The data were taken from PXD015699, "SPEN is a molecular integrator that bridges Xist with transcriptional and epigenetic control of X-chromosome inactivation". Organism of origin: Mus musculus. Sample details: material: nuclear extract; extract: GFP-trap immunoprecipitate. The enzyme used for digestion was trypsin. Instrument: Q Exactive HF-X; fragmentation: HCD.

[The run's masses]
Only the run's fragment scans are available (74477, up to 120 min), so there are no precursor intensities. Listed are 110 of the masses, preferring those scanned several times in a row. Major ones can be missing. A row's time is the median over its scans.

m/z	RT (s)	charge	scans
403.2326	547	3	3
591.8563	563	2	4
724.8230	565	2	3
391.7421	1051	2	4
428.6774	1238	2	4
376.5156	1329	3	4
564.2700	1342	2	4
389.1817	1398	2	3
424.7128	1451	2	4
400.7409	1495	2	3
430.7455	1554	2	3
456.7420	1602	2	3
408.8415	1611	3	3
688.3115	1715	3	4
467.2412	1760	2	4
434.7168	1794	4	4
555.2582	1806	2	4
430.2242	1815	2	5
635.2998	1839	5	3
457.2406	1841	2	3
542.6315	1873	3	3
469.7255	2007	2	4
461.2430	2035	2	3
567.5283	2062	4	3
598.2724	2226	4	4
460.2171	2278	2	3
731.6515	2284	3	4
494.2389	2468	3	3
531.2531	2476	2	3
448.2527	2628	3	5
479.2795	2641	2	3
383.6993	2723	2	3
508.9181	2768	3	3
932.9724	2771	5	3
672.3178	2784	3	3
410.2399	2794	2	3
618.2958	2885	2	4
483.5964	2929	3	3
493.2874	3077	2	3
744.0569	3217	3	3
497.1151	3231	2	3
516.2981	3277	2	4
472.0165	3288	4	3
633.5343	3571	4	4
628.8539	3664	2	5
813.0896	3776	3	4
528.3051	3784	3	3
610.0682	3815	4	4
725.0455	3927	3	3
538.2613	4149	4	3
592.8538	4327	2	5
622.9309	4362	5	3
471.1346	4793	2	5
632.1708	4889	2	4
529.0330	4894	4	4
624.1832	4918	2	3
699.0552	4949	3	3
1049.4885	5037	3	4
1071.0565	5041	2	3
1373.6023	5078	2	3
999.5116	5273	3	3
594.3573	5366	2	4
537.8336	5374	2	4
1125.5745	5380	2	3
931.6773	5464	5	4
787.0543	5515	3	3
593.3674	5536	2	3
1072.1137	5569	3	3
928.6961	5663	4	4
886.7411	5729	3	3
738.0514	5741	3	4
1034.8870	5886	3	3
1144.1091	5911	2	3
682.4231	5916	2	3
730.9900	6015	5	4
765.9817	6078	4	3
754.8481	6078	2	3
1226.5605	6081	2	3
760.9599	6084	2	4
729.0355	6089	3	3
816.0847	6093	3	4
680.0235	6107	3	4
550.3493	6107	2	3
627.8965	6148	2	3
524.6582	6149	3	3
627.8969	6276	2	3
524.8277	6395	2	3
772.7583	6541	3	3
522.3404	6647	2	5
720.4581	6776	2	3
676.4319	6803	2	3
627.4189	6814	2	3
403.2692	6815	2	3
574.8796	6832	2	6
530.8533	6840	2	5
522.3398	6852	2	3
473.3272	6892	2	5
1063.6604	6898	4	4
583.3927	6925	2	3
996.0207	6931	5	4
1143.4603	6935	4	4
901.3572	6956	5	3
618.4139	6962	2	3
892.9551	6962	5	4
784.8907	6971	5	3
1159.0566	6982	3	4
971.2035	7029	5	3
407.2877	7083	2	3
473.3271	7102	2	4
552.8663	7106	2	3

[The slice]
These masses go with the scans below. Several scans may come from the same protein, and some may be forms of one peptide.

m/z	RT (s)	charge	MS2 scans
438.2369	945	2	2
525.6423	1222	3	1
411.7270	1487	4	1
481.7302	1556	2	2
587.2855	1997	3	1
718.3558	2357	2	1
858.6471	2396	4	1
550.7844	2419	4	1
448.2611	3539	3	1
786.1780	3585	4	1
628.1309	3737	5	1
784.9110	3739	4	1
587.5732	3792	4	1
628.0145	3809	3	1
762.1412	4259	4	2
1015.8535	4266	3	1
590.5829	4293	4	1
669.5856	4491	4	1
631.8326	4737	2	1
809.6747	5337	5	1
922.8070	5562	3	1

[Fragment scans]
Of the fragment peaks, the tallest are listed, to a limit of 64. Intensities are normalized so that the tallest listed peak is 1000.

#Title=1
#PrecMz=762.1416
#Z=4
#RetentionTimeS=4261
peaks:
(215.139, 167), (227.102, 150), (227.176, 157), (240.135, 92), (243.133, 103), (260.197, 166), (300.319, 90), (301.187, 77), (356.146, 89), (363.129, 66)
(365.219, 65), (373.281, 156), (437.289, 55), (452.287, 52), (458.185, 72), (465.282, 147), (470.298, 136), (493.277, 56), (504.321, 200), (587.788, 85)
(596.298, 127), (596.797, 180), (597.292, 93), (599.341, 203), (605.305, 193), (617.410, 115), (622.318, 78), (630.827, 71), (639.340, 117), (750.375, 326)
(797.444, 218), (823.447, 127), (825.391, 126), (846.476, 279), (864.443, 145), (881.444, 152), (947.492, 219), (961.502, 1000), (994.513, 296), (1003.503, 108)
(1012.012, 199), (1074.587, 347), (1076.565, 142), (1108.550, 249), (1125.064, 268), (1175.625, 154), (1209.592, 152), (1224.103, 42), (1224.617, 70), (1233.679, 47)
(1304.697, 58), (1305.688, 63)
Fragment matches: 365.22: y3 | 493.28: y4 | 622.32: y5 | 864.44: y7 | 1233.68: y10 | 947.49: y16++ | 1012.01: y17++ | 1125.06: y19++ | 750.38: y19+++ | 1224.10: y21++ | 243.13: b2 | 470.30: b4 | 599.34: b5 | 797.44: b7 | 1003.50: y17-NH3++ | 452.29: b4-H2O | 215.14: a2 | 356.15: internal-PEE
Putative peptide: LEKVEPTPEESQDMKALQKELEQFAK 90%
Source protein: POU domain, class 5, transcription factor 1 (Pou5f1, P20263)

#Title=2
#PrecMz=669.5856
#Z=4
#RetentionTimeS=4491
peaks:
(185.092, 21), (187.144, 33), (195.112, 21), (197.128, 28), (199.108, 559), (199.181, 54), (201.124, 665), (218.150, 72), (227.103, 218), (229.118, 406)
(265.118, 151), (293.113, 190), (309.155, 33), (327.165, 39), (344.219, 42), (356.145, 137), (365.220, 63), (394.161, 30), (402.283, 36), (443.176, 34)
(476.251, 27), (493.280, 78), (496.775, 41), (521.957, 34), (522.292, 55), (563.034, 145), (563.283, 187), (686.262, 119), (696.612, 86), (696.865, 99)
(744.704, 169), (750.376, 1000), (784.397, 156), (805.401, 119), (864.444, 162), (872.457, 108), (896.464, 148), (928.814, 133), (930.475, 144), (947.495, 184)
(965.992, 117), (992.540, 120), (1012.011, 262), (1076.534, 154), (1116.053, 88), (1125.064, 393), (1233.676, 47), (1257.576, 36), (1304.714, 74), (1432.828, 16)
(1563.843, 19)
Relative to scan 1, the neutral mass is about 370.22 Da lighter. The peaks in common include scan 1's y3, y4, y7, y10, y16++, y17++, y19++ and y19+++. Shifted by that mass: scan 1's b5 to 229.12 (b2 here).
Fragment matches: 218.15: y2 | 365.22: y3 | 493.28: y4 | 864.44: y7 | 992.54: y8 | 496.78: y8++ | 1233.68: y10 | 1304.71: y11 | 1432.83: y12 | 1563.84: y13 | 521.96: y13+++ | 947.50: y16++ | 1012.01: y17++ | 1076.53: y18++ | 1125.06: y19++ | 750.38: y19+++ | 229.12: b2 | 476.25: y4-NH3 | 1116.05: y19-H2O++ | 201.12: a2 | 199.11: internal-PT | 227.10: internal-EP | 356.15: internal-PEE | 443.18: internal-PEES | 686.26: internal-PEESQD | 522.29: y13+++ isotope
Putative peptide: VEPTPEESQDMKALQKELEQFAK 99%
Source protein: POU domain, class 5, transcription factor 1 (Pou5f1, P20263)

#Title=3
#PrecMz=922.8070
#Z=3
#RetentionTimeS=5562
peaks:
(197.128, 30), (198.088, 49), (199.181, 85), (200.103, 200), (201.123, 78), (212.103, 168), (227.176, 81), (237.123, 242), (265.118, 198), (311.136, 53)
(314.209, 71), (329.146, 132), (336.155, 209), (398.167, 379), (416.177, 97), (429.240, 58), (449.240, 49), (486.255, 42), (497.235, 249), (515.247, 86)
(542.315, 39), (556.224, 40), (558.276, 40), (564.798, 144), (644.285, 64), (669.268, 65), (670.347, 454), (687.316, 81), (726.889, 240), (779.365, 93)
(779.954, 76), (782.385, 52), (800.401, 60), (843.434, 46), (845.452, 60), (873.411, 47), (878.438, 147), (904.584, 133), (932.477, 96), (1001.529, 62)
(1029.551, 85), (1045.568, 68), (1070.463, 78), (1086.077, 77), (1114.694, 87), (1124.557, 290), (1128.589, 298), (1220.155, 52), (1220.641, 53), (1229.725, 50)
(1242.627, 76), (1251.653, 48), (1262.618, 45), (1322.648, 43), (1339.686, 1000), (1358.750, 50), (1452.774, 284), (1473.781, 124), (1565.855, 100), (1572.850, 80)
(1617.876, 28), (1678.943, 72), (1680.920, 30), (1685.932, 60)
Fragment matches: 1128.59: y9 | 564.80: y9++ | 1242.63: y10 | 1339.69: y11 | 670.35: y11++ | 1452.77: y12 | 726.89: y12++ | 1565.86: y13 | 1678.94: y14 | 329.15: b3 | 416.18: b4 | 515.25: b5 | 644.29: b6 | 1322.65: y11-NH3 | 311.14: b3-H2O | 398.17: b4-H2O | 497.24: b5-H2O | 1070.46: b10-H2O | 199.18: internal-IL-CO | 200.10: internal-AQ | 201.12: internal-SI | 212.10: internal-PN | 227.18: internal-IL | 314.21: internal-SIL
Putative peptide: [Acetyl]-SAQSVEEDSILIIPNPDEEEKILR 90%
Source protein: Zinc finger protein 24 (Znf24, Q91VN1)

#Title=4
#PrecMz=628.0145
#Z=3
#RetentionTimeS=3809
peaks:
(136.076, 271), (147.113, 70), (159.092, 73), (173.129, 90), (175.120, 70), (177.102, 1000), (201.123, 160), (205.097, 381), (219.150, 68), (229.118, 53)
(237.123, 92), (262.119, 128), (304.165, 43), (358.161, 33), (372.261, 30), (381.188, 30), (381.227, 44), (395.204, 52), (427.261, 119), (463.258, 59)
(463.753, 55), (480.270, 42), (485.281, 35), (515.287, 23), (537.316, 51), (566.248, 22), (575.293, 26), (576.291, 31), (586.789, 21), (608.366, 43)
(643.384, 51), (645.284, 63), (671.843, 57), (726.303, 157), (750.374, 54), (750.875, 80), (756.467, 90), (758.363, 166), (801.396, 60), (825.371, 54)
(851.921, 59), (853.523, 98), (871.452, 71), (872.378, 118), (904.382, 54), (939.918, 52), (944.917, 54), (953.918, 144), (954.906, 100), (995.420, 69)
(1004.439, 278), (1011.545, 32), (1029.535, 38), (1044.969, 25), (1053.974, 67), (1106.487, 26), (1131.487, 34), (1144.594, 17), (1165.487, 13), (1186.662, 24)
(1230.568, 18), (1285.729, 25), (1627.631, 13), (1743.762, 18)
Fragment matches: 147.11: y1 | 756.47: y8 | 853.52: y9 | 427.26: y9++ | 645.28: b7 | 758.36: b8 | 871.45: b9 | 1029.54: b11
Putative peptide: KGAADSDLLASPPAIASLGK 90%
Source protein: Ankyrin repeat and LEM domain-containing protein 2 (Ankle2, Q6P1H6)

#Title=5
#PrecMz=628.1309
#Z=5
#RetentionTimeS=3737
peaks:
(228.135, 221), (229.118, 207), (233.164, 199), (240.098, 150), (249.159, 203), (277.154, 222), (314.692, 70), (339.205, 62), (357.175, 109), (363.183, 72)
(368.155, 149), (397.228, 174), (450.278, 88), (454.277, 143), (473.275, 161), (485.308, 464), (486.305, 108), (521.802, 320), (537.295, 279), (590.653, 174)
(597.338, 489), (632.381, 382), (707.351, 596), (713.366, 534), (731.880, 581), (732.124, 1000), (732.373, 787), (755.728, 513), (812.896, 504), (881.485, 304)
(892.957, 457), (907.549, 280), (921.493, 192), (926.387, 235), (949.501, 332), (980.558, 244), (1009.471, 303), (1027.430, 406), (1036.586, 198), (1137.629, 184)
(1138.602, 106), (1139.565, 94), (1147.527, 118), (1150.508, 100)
Fragment matches: 485.31: y4 | 632.38: y5 | 907.55: y7 | 454.28: y7++ | 1036.59: y8 | 1137.63: y9 | 450.28: b5-H2O
Putative peptide: VLGTPTREQIREMNPNYTEFKFPQIK 60%
Source protein: Glycogen synthase kinase-3 beta (Gsk3b, Q9WV60) (or a close relative), if the peptide is right

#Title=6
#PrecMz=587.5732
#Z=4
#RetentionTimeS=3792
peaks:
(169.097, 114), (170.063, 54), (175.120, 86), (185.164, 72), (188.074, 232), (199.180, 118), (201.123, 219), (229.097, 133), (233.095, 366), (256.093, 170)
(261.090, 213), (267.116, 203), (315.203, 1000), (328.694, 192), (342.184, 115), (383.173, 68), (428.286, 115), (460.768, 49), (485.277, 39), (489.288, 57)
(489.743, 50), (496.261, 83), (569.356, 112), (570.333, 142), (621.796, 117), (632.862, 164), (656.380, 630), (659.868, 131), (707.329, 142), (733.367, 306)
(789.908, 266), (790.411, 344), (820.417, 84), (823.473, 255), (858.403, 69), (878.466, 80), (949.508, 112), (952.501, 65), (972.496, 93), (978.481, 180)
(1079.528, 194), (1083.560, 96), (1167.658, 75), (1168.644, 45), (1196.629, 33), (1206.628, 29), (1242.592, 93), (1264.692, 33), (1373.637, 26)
Fragment matches: 315.20: y3 | 428.29: y4 | 656.38: y6 | 328.69: y6++ | 1167.66: y11 | 632.86: y12++ | 261.09: b2 | 858.40: b8 | 1083.56: b10 | 733.37: b14++ | 789.91: b15++ | 201.12: y2-NH3 | 233.10: a2 | 169.10: internal-PA | 342.18: internal-LPM | 383.17: internal-PPGM | 496.26: internal-PPGMI | 790.41: b15++ isotope
Putative peptide: MEPLRGSSPKPPGMILPMIPAK 90%
Source protein: SH3 and PX domain-containing protein 2B (Sh3pxd2b, A2AAY5)

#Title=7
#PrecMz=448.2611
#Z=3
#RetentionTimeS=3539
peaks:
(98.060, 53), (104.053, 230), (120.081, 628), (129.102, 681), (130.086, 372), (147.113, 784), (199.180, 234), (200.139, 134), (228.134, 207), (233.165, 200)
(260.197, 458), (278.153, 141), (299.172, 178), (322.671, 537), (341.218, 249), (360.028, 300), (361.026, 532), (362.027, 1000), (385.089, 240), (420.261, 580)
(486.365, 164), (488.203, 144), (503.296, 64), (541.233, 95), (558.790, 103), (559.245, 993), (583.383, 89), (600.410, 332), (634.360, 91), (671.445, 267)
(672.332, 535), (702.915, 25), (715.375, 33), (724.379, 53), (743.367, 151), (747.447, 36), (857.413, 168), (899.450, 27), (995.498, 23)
Fragment matches: 147.11: y1 | 260.20: y2 | 486.37: y4 | 600.41: y5 | 671.45: y6 | 559.25: b5 | 672.33: b6 | 743.37: b7 | 857.41: b8 | 129.10: y1-H2O | 130.09: y1-NH3 | 583.38: y5-NH3 | 541.23: b5-H2O | 715.38: a7 | 299.17: internal-LAN | 341.22: internal-NLL
Putative peptide: ASREDLANLLLK 99%
Source protein: NACHT, LRR and PYD domains-containing protein 4C (Nlrp4c, Q3TKR3) (or a close relative)

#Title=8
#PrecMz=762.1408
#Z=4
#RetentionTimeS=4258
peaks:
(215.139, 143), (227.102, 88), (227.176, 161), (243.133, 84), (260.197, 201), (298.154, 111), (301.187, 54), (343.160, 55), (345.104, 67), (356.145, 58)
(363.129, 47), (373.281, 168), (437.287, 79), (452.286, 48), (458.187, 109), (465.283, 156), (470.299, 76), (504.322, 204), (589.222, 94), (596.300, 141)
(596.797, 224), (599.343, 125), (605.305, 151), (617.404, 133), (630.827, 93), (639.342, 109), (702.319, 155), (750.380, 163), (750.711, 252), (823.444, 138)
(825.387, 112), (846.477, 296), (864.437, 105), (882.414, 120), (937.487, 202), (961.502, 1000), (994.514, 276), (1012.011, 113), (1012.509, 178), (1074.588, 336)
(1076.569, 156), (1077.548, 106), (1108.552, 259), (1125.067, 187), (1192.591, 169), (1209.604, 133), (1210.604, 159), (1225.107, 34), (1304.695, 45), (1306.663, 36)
The same precursor as scan 1 and at about the same time. Shared peaks include scan 1's b2, b4, b5, y7, y17++, y19++ and y19+++.
Fragment matches: 864.44: y7 | 1304.70: y11 | 1012.01: y17++ | 1125.07: y19++ | 750.38: y19+++ | 243.13: b2 | 470.30: b4 | 599.34: b5 | 452.29: b4-H2O | 215.14: a2 | 750.71: y19+++ isotope | 1012.51: y17++ isotope
Putative peptide: LEKVEPTPEESQDMKALQKELEQFAK 90%
Source protein: POU domain, class 5, transcription factor 1 (Pou5f1, P20263)

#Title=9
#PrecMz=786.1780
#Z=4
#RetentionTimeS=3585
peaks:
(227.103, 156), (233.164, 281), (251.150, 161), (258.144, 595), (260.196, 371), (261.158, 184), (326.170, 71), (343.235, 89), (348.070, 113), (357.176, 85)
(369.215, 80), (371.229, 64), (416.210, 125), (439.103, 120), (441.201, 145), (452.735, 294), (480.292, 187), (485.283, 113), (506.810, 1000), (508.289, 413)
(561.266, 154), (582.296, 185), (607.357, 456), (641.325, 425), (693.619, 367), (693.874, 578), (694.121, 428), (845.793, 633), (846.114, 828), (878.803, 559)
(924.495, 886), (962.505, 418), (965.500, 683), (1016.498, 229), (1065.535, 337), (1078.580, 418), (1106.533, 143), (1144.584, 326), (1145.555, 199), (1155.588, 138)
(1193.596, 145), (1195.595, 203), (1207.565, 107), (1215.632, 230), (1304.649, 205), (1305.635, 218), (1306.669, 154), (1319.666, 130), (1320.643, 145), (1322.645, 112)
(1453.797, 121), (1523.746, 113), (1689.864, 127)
Fragment matches: 260.20: y2 | 506.81: y8++ | 845.79: y22+++ | 878.80: y23+++ | 924.50: y24+++ | 258.14: b3 | 371.23: b4 | 508.29: b5 | 607.36: b6 | 1306.67: b12 | 1689.86: b16 | 1065.54: b20++ | 343.24: a4 | 480.29: a5 | 326.17: internal-PVE
Putative peptide: SGLIHVGDELREVNGIPVEDKRPEEIIK 90%
Source protein: MAGUK p55 subfamily member 7 (Mpp7, Q8BVD5)

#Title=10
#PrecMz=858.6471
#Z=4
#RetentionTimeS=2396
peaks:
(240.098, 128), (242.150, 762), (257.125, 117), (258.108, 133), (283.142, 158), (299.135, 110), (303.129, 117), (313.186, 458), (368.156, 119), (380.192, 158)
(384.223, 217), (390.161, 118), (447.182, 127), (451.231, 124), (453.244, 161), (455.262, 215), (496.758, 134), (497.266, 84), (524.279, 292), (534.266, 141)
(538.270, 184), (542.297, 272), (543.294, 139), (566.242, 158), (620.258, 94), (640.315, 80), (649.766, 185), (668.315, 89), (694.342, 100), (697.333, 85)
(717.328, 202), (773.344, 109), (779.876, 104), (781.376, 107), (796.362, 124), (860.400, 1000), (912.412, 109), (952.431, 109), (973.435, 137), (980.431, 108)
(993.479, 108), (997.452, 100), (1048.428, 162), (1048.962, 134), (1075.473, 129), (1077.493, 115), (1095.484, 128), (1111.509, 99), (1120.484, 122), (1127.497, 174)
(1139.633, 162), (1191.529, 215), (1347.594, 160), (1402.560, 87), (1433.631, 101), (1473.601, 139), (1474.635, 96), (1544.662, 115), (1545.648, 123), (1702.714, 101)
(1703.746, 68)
Fragment matches: 566.24: y6 | 980.43: y11 | 242.15: b2 | 313.19: b3 | 384.22: b4 | 455.26: b5 | 542.30: b6 | 303.13: y3-H2O | 390.16: y4-H2O | 620.26: y7-NH3 | 524.28: b6-H2O | 257.13: internal-ANA | 283.14: internal-PAN | 380.19: internal-PPAN | 451.23: internal-PPANA
Putative peptide: IQAAASPPANATAASDTNAGDRGQTNNAASASASNST 60%
Source protein: Glycogen synthase kinase-3 beta (Gsk3b, Q9WV60), if the peptide is right

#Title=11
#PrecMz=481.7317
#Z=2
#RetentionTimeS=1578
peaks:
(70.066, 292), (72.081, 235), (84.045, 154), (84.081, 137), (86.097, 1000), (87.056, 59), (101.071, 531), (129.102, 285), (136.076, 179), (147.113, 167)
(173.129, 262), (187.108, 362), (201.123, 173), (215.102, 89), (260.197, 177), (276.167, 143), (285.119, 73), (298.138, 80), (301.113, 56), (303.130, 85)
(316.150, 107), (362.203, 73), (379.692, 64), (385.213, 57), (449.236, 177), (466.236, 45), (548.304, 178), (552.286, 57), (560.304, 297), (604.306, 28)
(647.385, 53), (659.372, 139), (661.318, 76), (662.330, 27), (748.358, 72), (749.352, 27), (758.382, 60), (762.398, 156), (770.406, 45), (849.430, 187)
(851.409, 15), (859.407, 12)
Fragment matches: nothing assigned
Putative peptide: none found

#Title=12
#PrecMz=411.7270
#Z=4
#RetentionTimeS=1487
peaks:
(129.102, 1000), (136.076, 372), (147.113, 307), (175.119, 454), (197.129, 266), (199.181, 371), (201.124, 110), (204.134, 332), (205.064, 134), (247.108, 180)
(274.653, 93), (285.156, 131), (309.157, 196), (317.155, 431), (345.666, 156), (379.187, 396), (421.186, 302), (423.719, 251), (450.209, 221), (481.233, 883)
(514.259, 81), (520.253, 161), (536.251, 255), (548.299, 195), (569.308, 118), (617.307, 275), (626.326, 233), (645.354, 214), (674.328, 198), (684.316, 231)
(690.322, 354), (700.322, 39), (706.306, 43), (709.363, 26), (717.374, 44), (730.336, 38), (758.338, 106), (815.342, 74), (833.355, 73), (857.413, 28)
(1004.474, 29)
Fragment matches: 147.11: y1 | 204.13: y2 | 548.30: y5 | 274.65: y5++ | 645.35: y6 | 1004.47: y9 | 709.36: y13++ | 129.10: y1-H2O | 199.18: a2
Putative peptide: IIPSTKEETPSKEGK 90%
Source protein: MAGUK p55 subfamily member 7 (Mpp7, Q8BVD5)

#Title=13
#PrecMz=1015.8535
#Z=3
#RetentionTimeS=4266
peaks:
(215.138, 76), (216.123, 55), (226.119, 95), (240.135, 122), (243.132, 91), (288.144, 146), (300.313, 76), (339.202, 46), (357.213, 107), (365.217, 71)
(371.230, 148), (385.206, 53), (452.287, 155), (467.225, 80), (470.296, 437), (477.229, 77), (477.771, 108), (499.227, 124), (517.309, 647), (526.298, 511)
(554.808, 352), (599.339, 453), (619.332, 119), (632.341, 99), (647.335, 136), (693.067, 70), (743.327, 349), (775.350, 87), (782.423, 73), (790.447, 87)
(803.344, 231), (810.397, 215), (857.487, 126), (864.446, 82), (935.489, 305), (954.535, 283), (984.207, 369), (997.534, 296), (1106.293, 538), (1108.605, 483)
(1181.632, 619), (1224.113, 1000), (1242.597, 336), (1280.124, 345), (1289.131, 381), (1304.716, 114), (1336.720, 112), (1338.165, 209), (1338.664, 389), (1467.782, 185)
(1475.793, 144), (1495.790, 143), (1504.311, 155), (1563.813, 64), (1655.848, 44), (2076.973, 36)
Same neutral mass as scan 1, at another charge and at about the same time. Recurring here: scan 1's b2, b4, b5, y3, y7 and y21++.
Fragment matches: 365.22: y3 | 864.45: y7 | 1304.72: y11 | 782.42: y13++ | 1224.11: y21++ | 1338.17: y23++ | 243.13: b2 | 371.23: b3 | 470.30: b4 | 599.34: b5 | 1280.12: y22-NH3++ | 452.29: b4-H2O | 215.14: a2 | 339.20: internal-EKV-H2O | 357.21: internal-EKV | 1338.66: y23++ isotope
Putative peptide: LEKVEPTPEESQDMKALQKELEQFAK 90%
Source protein: POU domain, class 5, transcription factor 1 (Pou5f1, P20263)

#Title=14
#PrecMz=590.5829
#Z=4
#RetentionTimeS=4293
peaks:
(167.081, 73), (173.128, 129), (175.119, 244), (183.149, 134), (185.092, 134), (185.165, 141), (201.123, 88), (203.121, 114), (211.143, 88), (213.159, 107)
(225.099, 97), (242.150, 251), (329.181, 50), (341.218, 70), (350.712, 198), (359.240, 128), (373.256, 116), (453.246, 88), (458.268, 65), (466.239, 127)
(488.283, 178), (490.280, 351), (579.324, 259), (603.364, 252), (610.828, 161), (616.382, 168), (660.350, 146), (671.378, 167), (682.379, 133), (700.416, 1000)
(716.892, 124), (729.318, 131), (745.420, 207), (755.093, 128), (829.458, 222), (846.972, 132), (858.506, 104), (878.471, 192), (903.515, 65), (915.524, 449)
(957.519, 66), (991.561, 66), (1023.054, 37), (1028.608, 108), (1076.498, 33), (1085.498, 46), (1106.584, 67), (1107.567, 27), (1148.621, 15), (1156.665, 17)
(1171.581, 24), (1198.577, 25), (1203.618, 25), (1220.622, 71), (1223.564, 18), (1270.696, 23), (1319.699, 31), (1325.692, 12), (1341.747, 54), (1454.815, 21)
Fragment matches: 175.12: y1 | 373.26: y3 | 488.28: y4 | 616.38: y5 | 745.42: y6 | 858.51: y7 | 915.52: y8 | 458.27: y8++ | 1028.61: y9 | 1156.67: y10 | 1341.75: y12 | 671.38: y12++ | 846.97: y15++ | 903.52: y16++ | 185.09: b2 | 453.25: b8++ | 1023.05: y18-NH3++ | 167.08: b2-H2O | 329.18: internal-SLQ
Putative peptide: PSLQQITHIANQLGLEKDVVR 99%
Source protein: POU domain, class 5, transcription factor 1 (Pou5f1, P20263)

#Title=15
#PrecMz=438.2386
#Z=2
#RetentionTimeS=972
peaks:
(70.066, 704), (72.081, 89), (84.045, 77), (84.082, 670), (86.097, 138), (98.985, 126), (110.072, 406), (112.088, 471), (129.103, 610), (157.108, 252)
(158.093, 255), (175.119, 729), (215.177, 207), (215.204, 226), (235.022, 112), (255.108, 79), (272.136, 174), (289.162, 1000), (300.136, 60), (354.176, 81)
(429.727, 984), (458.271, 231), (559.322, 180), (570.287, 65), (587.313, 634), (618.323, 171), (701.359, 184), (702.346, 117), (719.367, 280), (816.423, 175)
Fragment matches: 175.12: y1 | 289.16: y2 | 618.32: y5 | 719.37: y6 | 458.27: b4 | 587.31: b5 | 701.36: b6 | 157.11: y1-H2O | 158.09: y1-NH3 | 272.14: y2-NH3 | 702.35: y6-NH3 | 570.29: b5-NH3 | 559.32: a5 | 429.73: precursor-NH3++ | 84.05: Imm-E-H2O | 86.10: Imm-L/I | 112.09: Imm-R-NH3
Putative peptide: RTSIENR 99%
Source protein: POU domain, class 5, transcription factor 1 (Pou5f1, P20263)

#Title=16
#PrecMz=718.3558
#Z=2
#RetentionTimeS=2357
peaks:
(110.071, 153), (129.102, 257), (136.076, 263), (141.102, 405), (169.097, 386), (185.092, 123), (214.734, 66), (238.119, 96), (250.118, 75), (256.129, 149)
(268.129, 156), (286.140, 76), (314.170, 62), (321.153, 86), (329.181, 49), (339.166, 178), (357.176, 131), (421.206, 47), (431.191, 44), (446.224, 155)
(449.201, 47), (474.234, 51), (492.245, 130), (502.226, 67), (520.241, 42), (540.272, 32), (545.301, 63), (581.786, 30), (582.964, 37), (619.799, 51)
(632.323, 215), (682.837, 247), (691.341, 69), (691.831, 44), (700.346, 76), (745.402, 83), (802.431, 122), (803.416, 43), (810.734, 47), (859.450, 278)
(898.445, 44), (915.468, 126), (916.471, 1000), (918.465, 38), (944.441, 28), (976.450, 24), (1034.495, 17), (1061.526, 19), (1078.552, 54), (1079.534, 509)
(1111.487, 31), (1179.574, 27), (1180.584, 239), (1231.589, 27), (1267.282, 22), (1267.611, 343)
Fragment matches: 446.22: y4 | 632.32: y6 | 745.40: y7 | 802.43: y8 | 859.45: y9 | 916.47: y10 | 1079.53: y11 | 540.27: y11++ | 1180.58: y12 | 1267.61: y13 | 682.84: y14++ | 169.10: b2 | 256.13: b3 | 357.18: b4 | 520.24: b5 | 1061.53: y11-H2O | 581.79: y12-H2O++ | 238.12: b3-H2O | 339.17: b4-H2O | 502.23: b5-H2O | 141.10: a2 | 329.18: a4 | 492.25: a5 | 185.09: internal-PS | 268.13: internal-PST-H2O | 286.14: internal-PST | 449.20: internal-PSTY | 136.08: Imm-Y
Putative peptide: APSTYGGGLSVSSSR[Label:13C(6)15N(4)] 99%
Source protein: Keratin, type I cytoskeletal 14 (KRT14, P02533, Homo sapiens) (or a close relative), a common contaminant

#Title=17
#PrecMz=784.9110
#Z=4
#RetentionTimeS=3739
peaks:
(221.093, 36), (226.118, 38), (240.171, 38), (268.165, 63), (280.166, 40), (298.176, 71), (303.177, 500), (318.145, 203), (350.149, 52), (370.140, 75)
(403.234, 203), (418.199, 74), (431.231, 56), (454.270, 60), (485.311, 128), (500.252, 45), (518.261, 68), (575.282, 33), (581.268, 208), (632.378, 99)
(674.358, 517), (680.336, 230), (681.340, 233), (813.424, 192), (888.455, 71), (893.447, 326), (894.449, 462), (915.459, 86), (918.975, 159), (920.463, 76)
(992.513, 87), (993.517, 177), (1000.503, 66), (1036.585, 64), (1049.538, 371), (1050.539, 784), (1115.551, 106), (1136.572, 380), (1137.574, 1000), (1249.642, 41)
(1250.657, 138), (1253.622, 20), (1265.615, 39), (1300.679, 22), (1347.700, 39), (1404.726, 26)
Fragment matches: 485.31: y4 | 632.38: y5 | 454.27: y7++ | 1036.59: y8 | 1300.68: y10 | 681.34: y16+++ | 813.42: b14++ | 918.98: b16++ | 1000.50: b17++ | 1115.55: b19++
Putative peptide: VLGTPTREQIREMNPNYTEFKFPQIK 90%
Source protein: Glycogen synthase kinase-3 beta (Gsk3b, Q9WV60) (or a close relative)
Likely also present: YGPLSGVNVVYDQR/2 at m/z 783.90, with 221.09: b2 | 303.18: y2 | 318.15: b3 | 431.23: b4 | 518.26: b5 | 575.28: b6 | 581.27: y4 | 680.34: y5 | 893.45: y7 | 992.51: y8 | 1049.54: y9 | 1136.57: y10

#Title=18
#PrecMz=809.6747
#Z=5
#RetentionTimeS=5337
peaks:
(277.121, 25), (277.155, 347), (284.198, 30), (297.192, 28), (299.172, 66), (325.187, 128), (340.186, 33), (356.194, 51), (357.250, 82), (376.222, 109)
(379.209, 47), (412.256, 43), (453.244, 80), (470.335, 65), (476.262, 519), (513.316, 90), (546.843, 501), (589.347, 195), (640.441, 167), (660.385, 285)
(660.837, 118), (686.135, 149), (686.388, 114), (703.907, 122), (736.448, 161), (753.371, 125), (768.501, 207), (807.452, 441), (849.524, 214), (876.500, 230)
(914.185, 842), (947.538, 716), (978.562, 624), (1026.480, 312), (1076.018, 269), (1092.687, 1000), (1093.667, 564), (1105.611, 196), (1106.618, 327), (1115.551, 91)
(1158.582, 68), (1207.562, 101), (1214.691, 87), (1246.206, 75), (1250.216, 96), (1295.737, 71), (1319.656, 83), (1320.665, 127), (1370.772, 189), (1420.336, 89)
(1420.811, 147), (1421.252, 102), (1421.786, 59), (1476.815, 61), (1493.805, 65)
Fragment matches: 357.25: y3 | 470.34: y4 | 640.44: y6 | 768.50: y7 | 1092.69: y10 | 546.84: y10++ | 379.21: b3 | 1319.66: b11 | 1370.77: b25++ | 914.19: b25+++ | 284.20: internal-LLG | 299.17: internal-QAV | 325.19: internal-LPN | 356.19: internal-NIQ | 412.26: internal-IQAV | 453.24: internal-PNIQ | 1320.67: b11 isotope
Putative peptide: HLQLAIRNDEELNKLLGRVTIAQGGVLPNIQAVLLPK 60%
Source protein: Histone H2A type 1-B (H2ac4, C0HKE1) (or a close relative), if the peptide is right
Likely also present: GSQEGTKYIQNLQGLFALPFGR/3 at m/z 808.76, with 476.26: y4 | 589.35: y5 | 660.39: y6 | 807.45: y7 | 1105.61: y10

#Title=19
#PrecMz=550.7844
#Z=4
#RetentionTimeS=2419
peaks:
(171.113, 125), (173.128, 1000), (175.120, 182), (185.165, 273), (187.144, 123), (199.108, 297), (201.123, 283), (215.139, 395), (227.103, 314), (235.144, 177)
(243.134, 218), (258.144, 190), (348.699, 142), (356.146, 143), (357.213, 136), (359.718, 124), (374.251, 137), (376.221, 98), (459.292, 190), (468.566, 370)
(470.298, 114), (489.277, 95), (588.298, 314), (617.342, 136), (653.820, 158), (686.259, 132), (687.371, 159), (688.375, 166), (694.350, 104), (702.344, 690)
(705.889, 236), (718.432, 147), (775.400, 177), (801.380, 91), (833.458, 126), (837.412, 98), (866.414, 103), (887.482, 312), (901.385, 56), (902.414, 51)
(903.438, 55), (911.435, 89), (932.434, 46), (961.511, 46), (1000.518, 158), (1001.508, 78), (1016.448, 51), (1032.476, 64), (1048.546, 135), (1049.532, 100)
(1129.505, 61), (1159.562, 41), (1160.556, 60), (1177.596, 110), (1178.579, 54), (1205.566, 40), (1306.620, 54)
Relative to scan 8, the neutral mass is about 845.43 Da lighter. Recurring here: scan 8's b2 and b4. Moved by the same mass, divided by the ion's charge: scan 8's y19++ to 702.34 (y12++ here), y19+++ to 468.57 (y12+++ here).
Fragment matches: 459.29: y4 | 718.43: y6 | 359.72: y6++ | 833.46: y7 | 961.51: y8 | 1048.55: y9 | 1177.60: y10 | 1306.62: y11 | 653.82: y11++ | 702.34: y12++ | 468.57: y12+++ | 243.13: b2 | 470.30: b4 | 348.70: b6++ | 258.14: y2-NH3 | 1160.56: y10-NH3 | 215.14: a2 | 356.15: internal-PEE | 357.21: internal-EKV | 686.26: internal-PEESQD
Putative peptide: LEKVEPTPEESQDMKALQK 99%
Source protein: POU domain, class 5, transcription factor 1 (Pou5f1, P20263)

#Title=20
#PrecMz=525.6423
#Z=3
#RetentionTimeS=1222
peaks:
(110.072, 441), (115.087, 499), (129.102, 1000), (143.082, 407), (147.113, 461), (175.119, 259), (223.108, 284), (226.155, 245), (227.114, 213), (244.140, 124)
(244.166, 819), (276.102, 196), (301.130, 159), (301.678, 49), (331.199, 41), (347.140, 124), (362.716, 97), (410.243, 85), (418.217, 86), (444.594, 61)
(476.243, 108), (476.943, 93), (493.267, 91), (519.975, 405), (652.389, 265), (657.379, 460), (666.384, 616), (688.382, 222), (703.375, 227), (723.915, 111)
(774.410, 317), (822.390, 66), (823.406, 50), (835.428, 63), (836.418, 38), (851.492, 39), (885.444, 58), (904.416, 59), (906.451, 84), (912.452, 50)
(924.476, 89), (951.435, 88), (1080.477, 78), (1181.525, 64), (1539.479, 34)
Fragment matches: 147.11: y1 | 244.17: y2 | 331.20: y3 | 851.49: y8 | 244.14: b2 | 362.72: b6++ | 666.38: b12++ | 129.10: y1-H2O | 226.16: y2-H2O | 410.24: y4-H2O | 227.11: b2-NH3 | 657.38: b12-H2O++ | 519.98: precursor-NH3+++
Putative peptide: SRPQVRPKPTPSPK 90%
Source protein: SH3 and PX domain-containing protein 2B (Sh3pxd2b, A2AAY5)

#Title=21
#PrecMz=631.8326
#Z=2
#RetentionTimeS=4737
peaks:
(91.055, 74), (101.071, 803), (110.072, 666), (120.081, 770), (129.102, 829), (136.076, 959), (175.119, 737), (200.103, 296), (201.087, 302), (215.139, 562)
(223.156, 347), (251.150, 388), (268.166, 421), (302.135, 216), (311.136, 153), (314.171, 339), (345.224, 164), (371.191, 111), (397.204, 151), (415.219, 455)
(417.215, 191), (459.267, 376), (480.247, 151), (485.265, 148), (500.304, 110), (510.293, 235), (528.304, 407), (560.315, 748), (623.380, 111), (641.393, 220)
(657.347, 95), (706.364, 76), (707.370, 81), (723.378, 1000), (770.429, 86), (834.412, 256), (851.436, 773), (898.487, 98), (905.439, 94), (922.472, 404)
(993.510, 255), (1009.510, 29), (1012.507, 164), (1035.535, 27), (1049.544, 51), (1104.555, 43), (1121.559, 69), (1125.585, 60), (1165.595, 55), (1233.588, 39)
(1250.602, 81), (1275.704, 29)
Fragment matches: 898.49: y8 | 1012.51: y9 | 1125.59: y10 | 251.15: b2 | 993.51: b9 | 480.25: y4-NH3 | 223.16: a2 | 110.07: Imm-H
Putative peptide: HLNLSSNNLDK[Label:13C(6)15N(2)] 60%
Source protein: NACHT, LRR and PYD domains-containing protein 4C (Nlrp4c, Q3TKR3) (or a close relative), if the peptide is right

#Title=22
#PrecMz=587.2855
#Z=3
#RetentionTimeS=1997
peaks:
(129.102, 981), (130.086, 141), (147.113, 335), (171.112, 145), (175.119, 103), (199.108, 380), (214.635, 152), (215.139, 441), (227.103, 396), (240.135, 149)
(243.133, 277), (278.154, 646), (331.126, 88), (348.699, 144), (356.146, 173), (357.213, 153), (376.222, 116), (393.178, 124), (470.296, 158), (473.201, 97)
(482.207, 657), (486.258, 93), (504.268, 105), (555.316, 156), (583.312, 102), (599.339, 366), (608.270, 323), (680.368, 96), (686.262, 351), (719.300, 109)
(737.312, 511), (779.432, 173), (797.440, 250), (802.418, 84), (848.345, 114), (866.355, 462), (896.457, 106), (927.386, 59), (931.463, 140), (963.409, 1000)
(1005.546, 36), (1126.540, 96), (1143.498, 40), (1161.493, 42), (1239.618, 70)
Against scan 19, the neutral mass is about 440.27 Da lighter. Recurring here: scan 19's b2, b4 and b6++. Shifted by that mass: scan 19's y6 to 278.15 (y2 here), y7 to 393.18 (y3 here), y9 to 608.27 (y5 here), y10 to 737.31 (y6 here), y11 to 866.36 (y7 here).
Fragment matches: 147.11: y1 | 278.15: y2 | 393.18: y3 | 608.27: y5 | 737.31: y6 | 866.36: y7 | 963.41: y8 | 482.21: y8++ | 243.13: b2 | 470.30: b4 | 599.34: b5 | 348.70: b6++ | 797.44: b7 | 1239.62: b11 | 129.10: y1-H2O | 130.09: y1-NH3 | 719.30: y6-H2O | 848.35: y7-H2O | 473.20: y8-H2O++ | 1143.50: y10-H2O | 779.43: b7-H2O | 215.14: a2 | 171.11: internal-PT-CO | 199.11: internal-PT | 227.10: internal-EP | 331.13: internal-SQD | 356.15: internal-PEE | 357.21: internal-EKV | 486.26: internal-EKVE | 686.26: internal-PEESQD
Putative peptide: LEKVEPTPEESQDMK 99%
Source protein: POU domain, class 5, transcription factor 1 (Pou5f1, P20263)

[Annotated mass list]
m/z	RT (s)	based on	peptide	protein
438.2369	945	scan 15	RTSIENR	Pou5f1
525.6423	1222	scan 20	SRPQVRPKPTPSPK	Sh3pxd2b
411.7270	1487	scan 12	IIPSTKEETPSKEGK	Mpp7
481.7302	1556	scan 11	no label	-
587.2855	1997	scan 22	LEKVEPTPEESQDMK	Pou5f1
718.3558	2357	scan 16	APSTYGGGLSVSSSR[Label:13C(6)15N(4)]	KRT14 of Homo sapiens (or a close relative), a contaminant
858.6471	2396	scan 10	IQAAASPPANATAASDTNAGDRGQTNNAASASASNST (uncertain)	Gsk3b, if the peptide is right
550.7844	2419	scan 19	LEKVEPTPEESQDMKALQK	Pou5f1
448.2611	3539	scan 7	ASREDLANLLLK	Nlrp4c (or a close relative)
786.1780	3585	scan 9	SGLIHVGDELREVNGIPVEDKRPEEIIK	Mpp7
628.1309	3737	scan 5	VLGTPTREQIREMNPNYTEFKFPQIK (uncertain)	Gsk3b (or a close relative), if the peptide is right
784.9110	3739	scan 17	VLGTPTREQIREMNPNYTEFKFPQIK	Gsk3b (or a close relative)
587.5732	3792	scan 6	MEPLRGSSPKPPGMILPMIPAK	Sh3pxd2b
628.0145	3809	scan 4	KGAADSDLLASPPAIASLGK	Ankle2
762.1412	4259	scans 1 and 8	LEKVEPTPEESQDMKALQKELEQFAK	Pou5f1
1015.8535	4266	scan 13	LEKVEPTPEESQDMKALQKELEQFAK	Pou5f1
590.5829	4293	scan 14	PSLQQITHIANQLGLEKDVVR	Pou5f1
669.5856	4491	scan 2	VEPTPEESQDMKALQKELEQFAK	Pou5f1
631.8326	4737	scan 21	HLNLSSNNLDK[Label:13C(6)15N(2)] (uncertain)	Nlrp4c (or a close relative), if the peptide is right
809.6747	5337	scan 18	HLQLAIRNDEELNKLLGRVTIAQGGVLPNIQAVLLPK (uncertain)	H2ac4 (or a close relative), if the peptide is right
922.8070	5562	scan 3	[Acetyl]-SAQSVEEDSILIIPNPDEEEKILR	Znf24

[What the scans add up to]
- Scans 1, 2, 8, 13, 14, 15, 19 and 22: 6 peptides of POU domain, class 5, transcription factor 1 (Pou5f1, P20263). These scans cover residues 119-144, 227-233 and 248-268 of its 352 residues.
- Scans 6 and 20: 2 peptides of SH3 and PX domain-containing protein 2B (Sh3pxd2b, A2AAY5). These scans cover residues 544-565 and 635-648 of its 908 residues.
- Scans 9 and 12: 2 peptides of MAGUK p55 subfamily member 7 (Mpp7, Q8BVD5). These scans cover residues 176-203 and 216-230 of its 576 residues.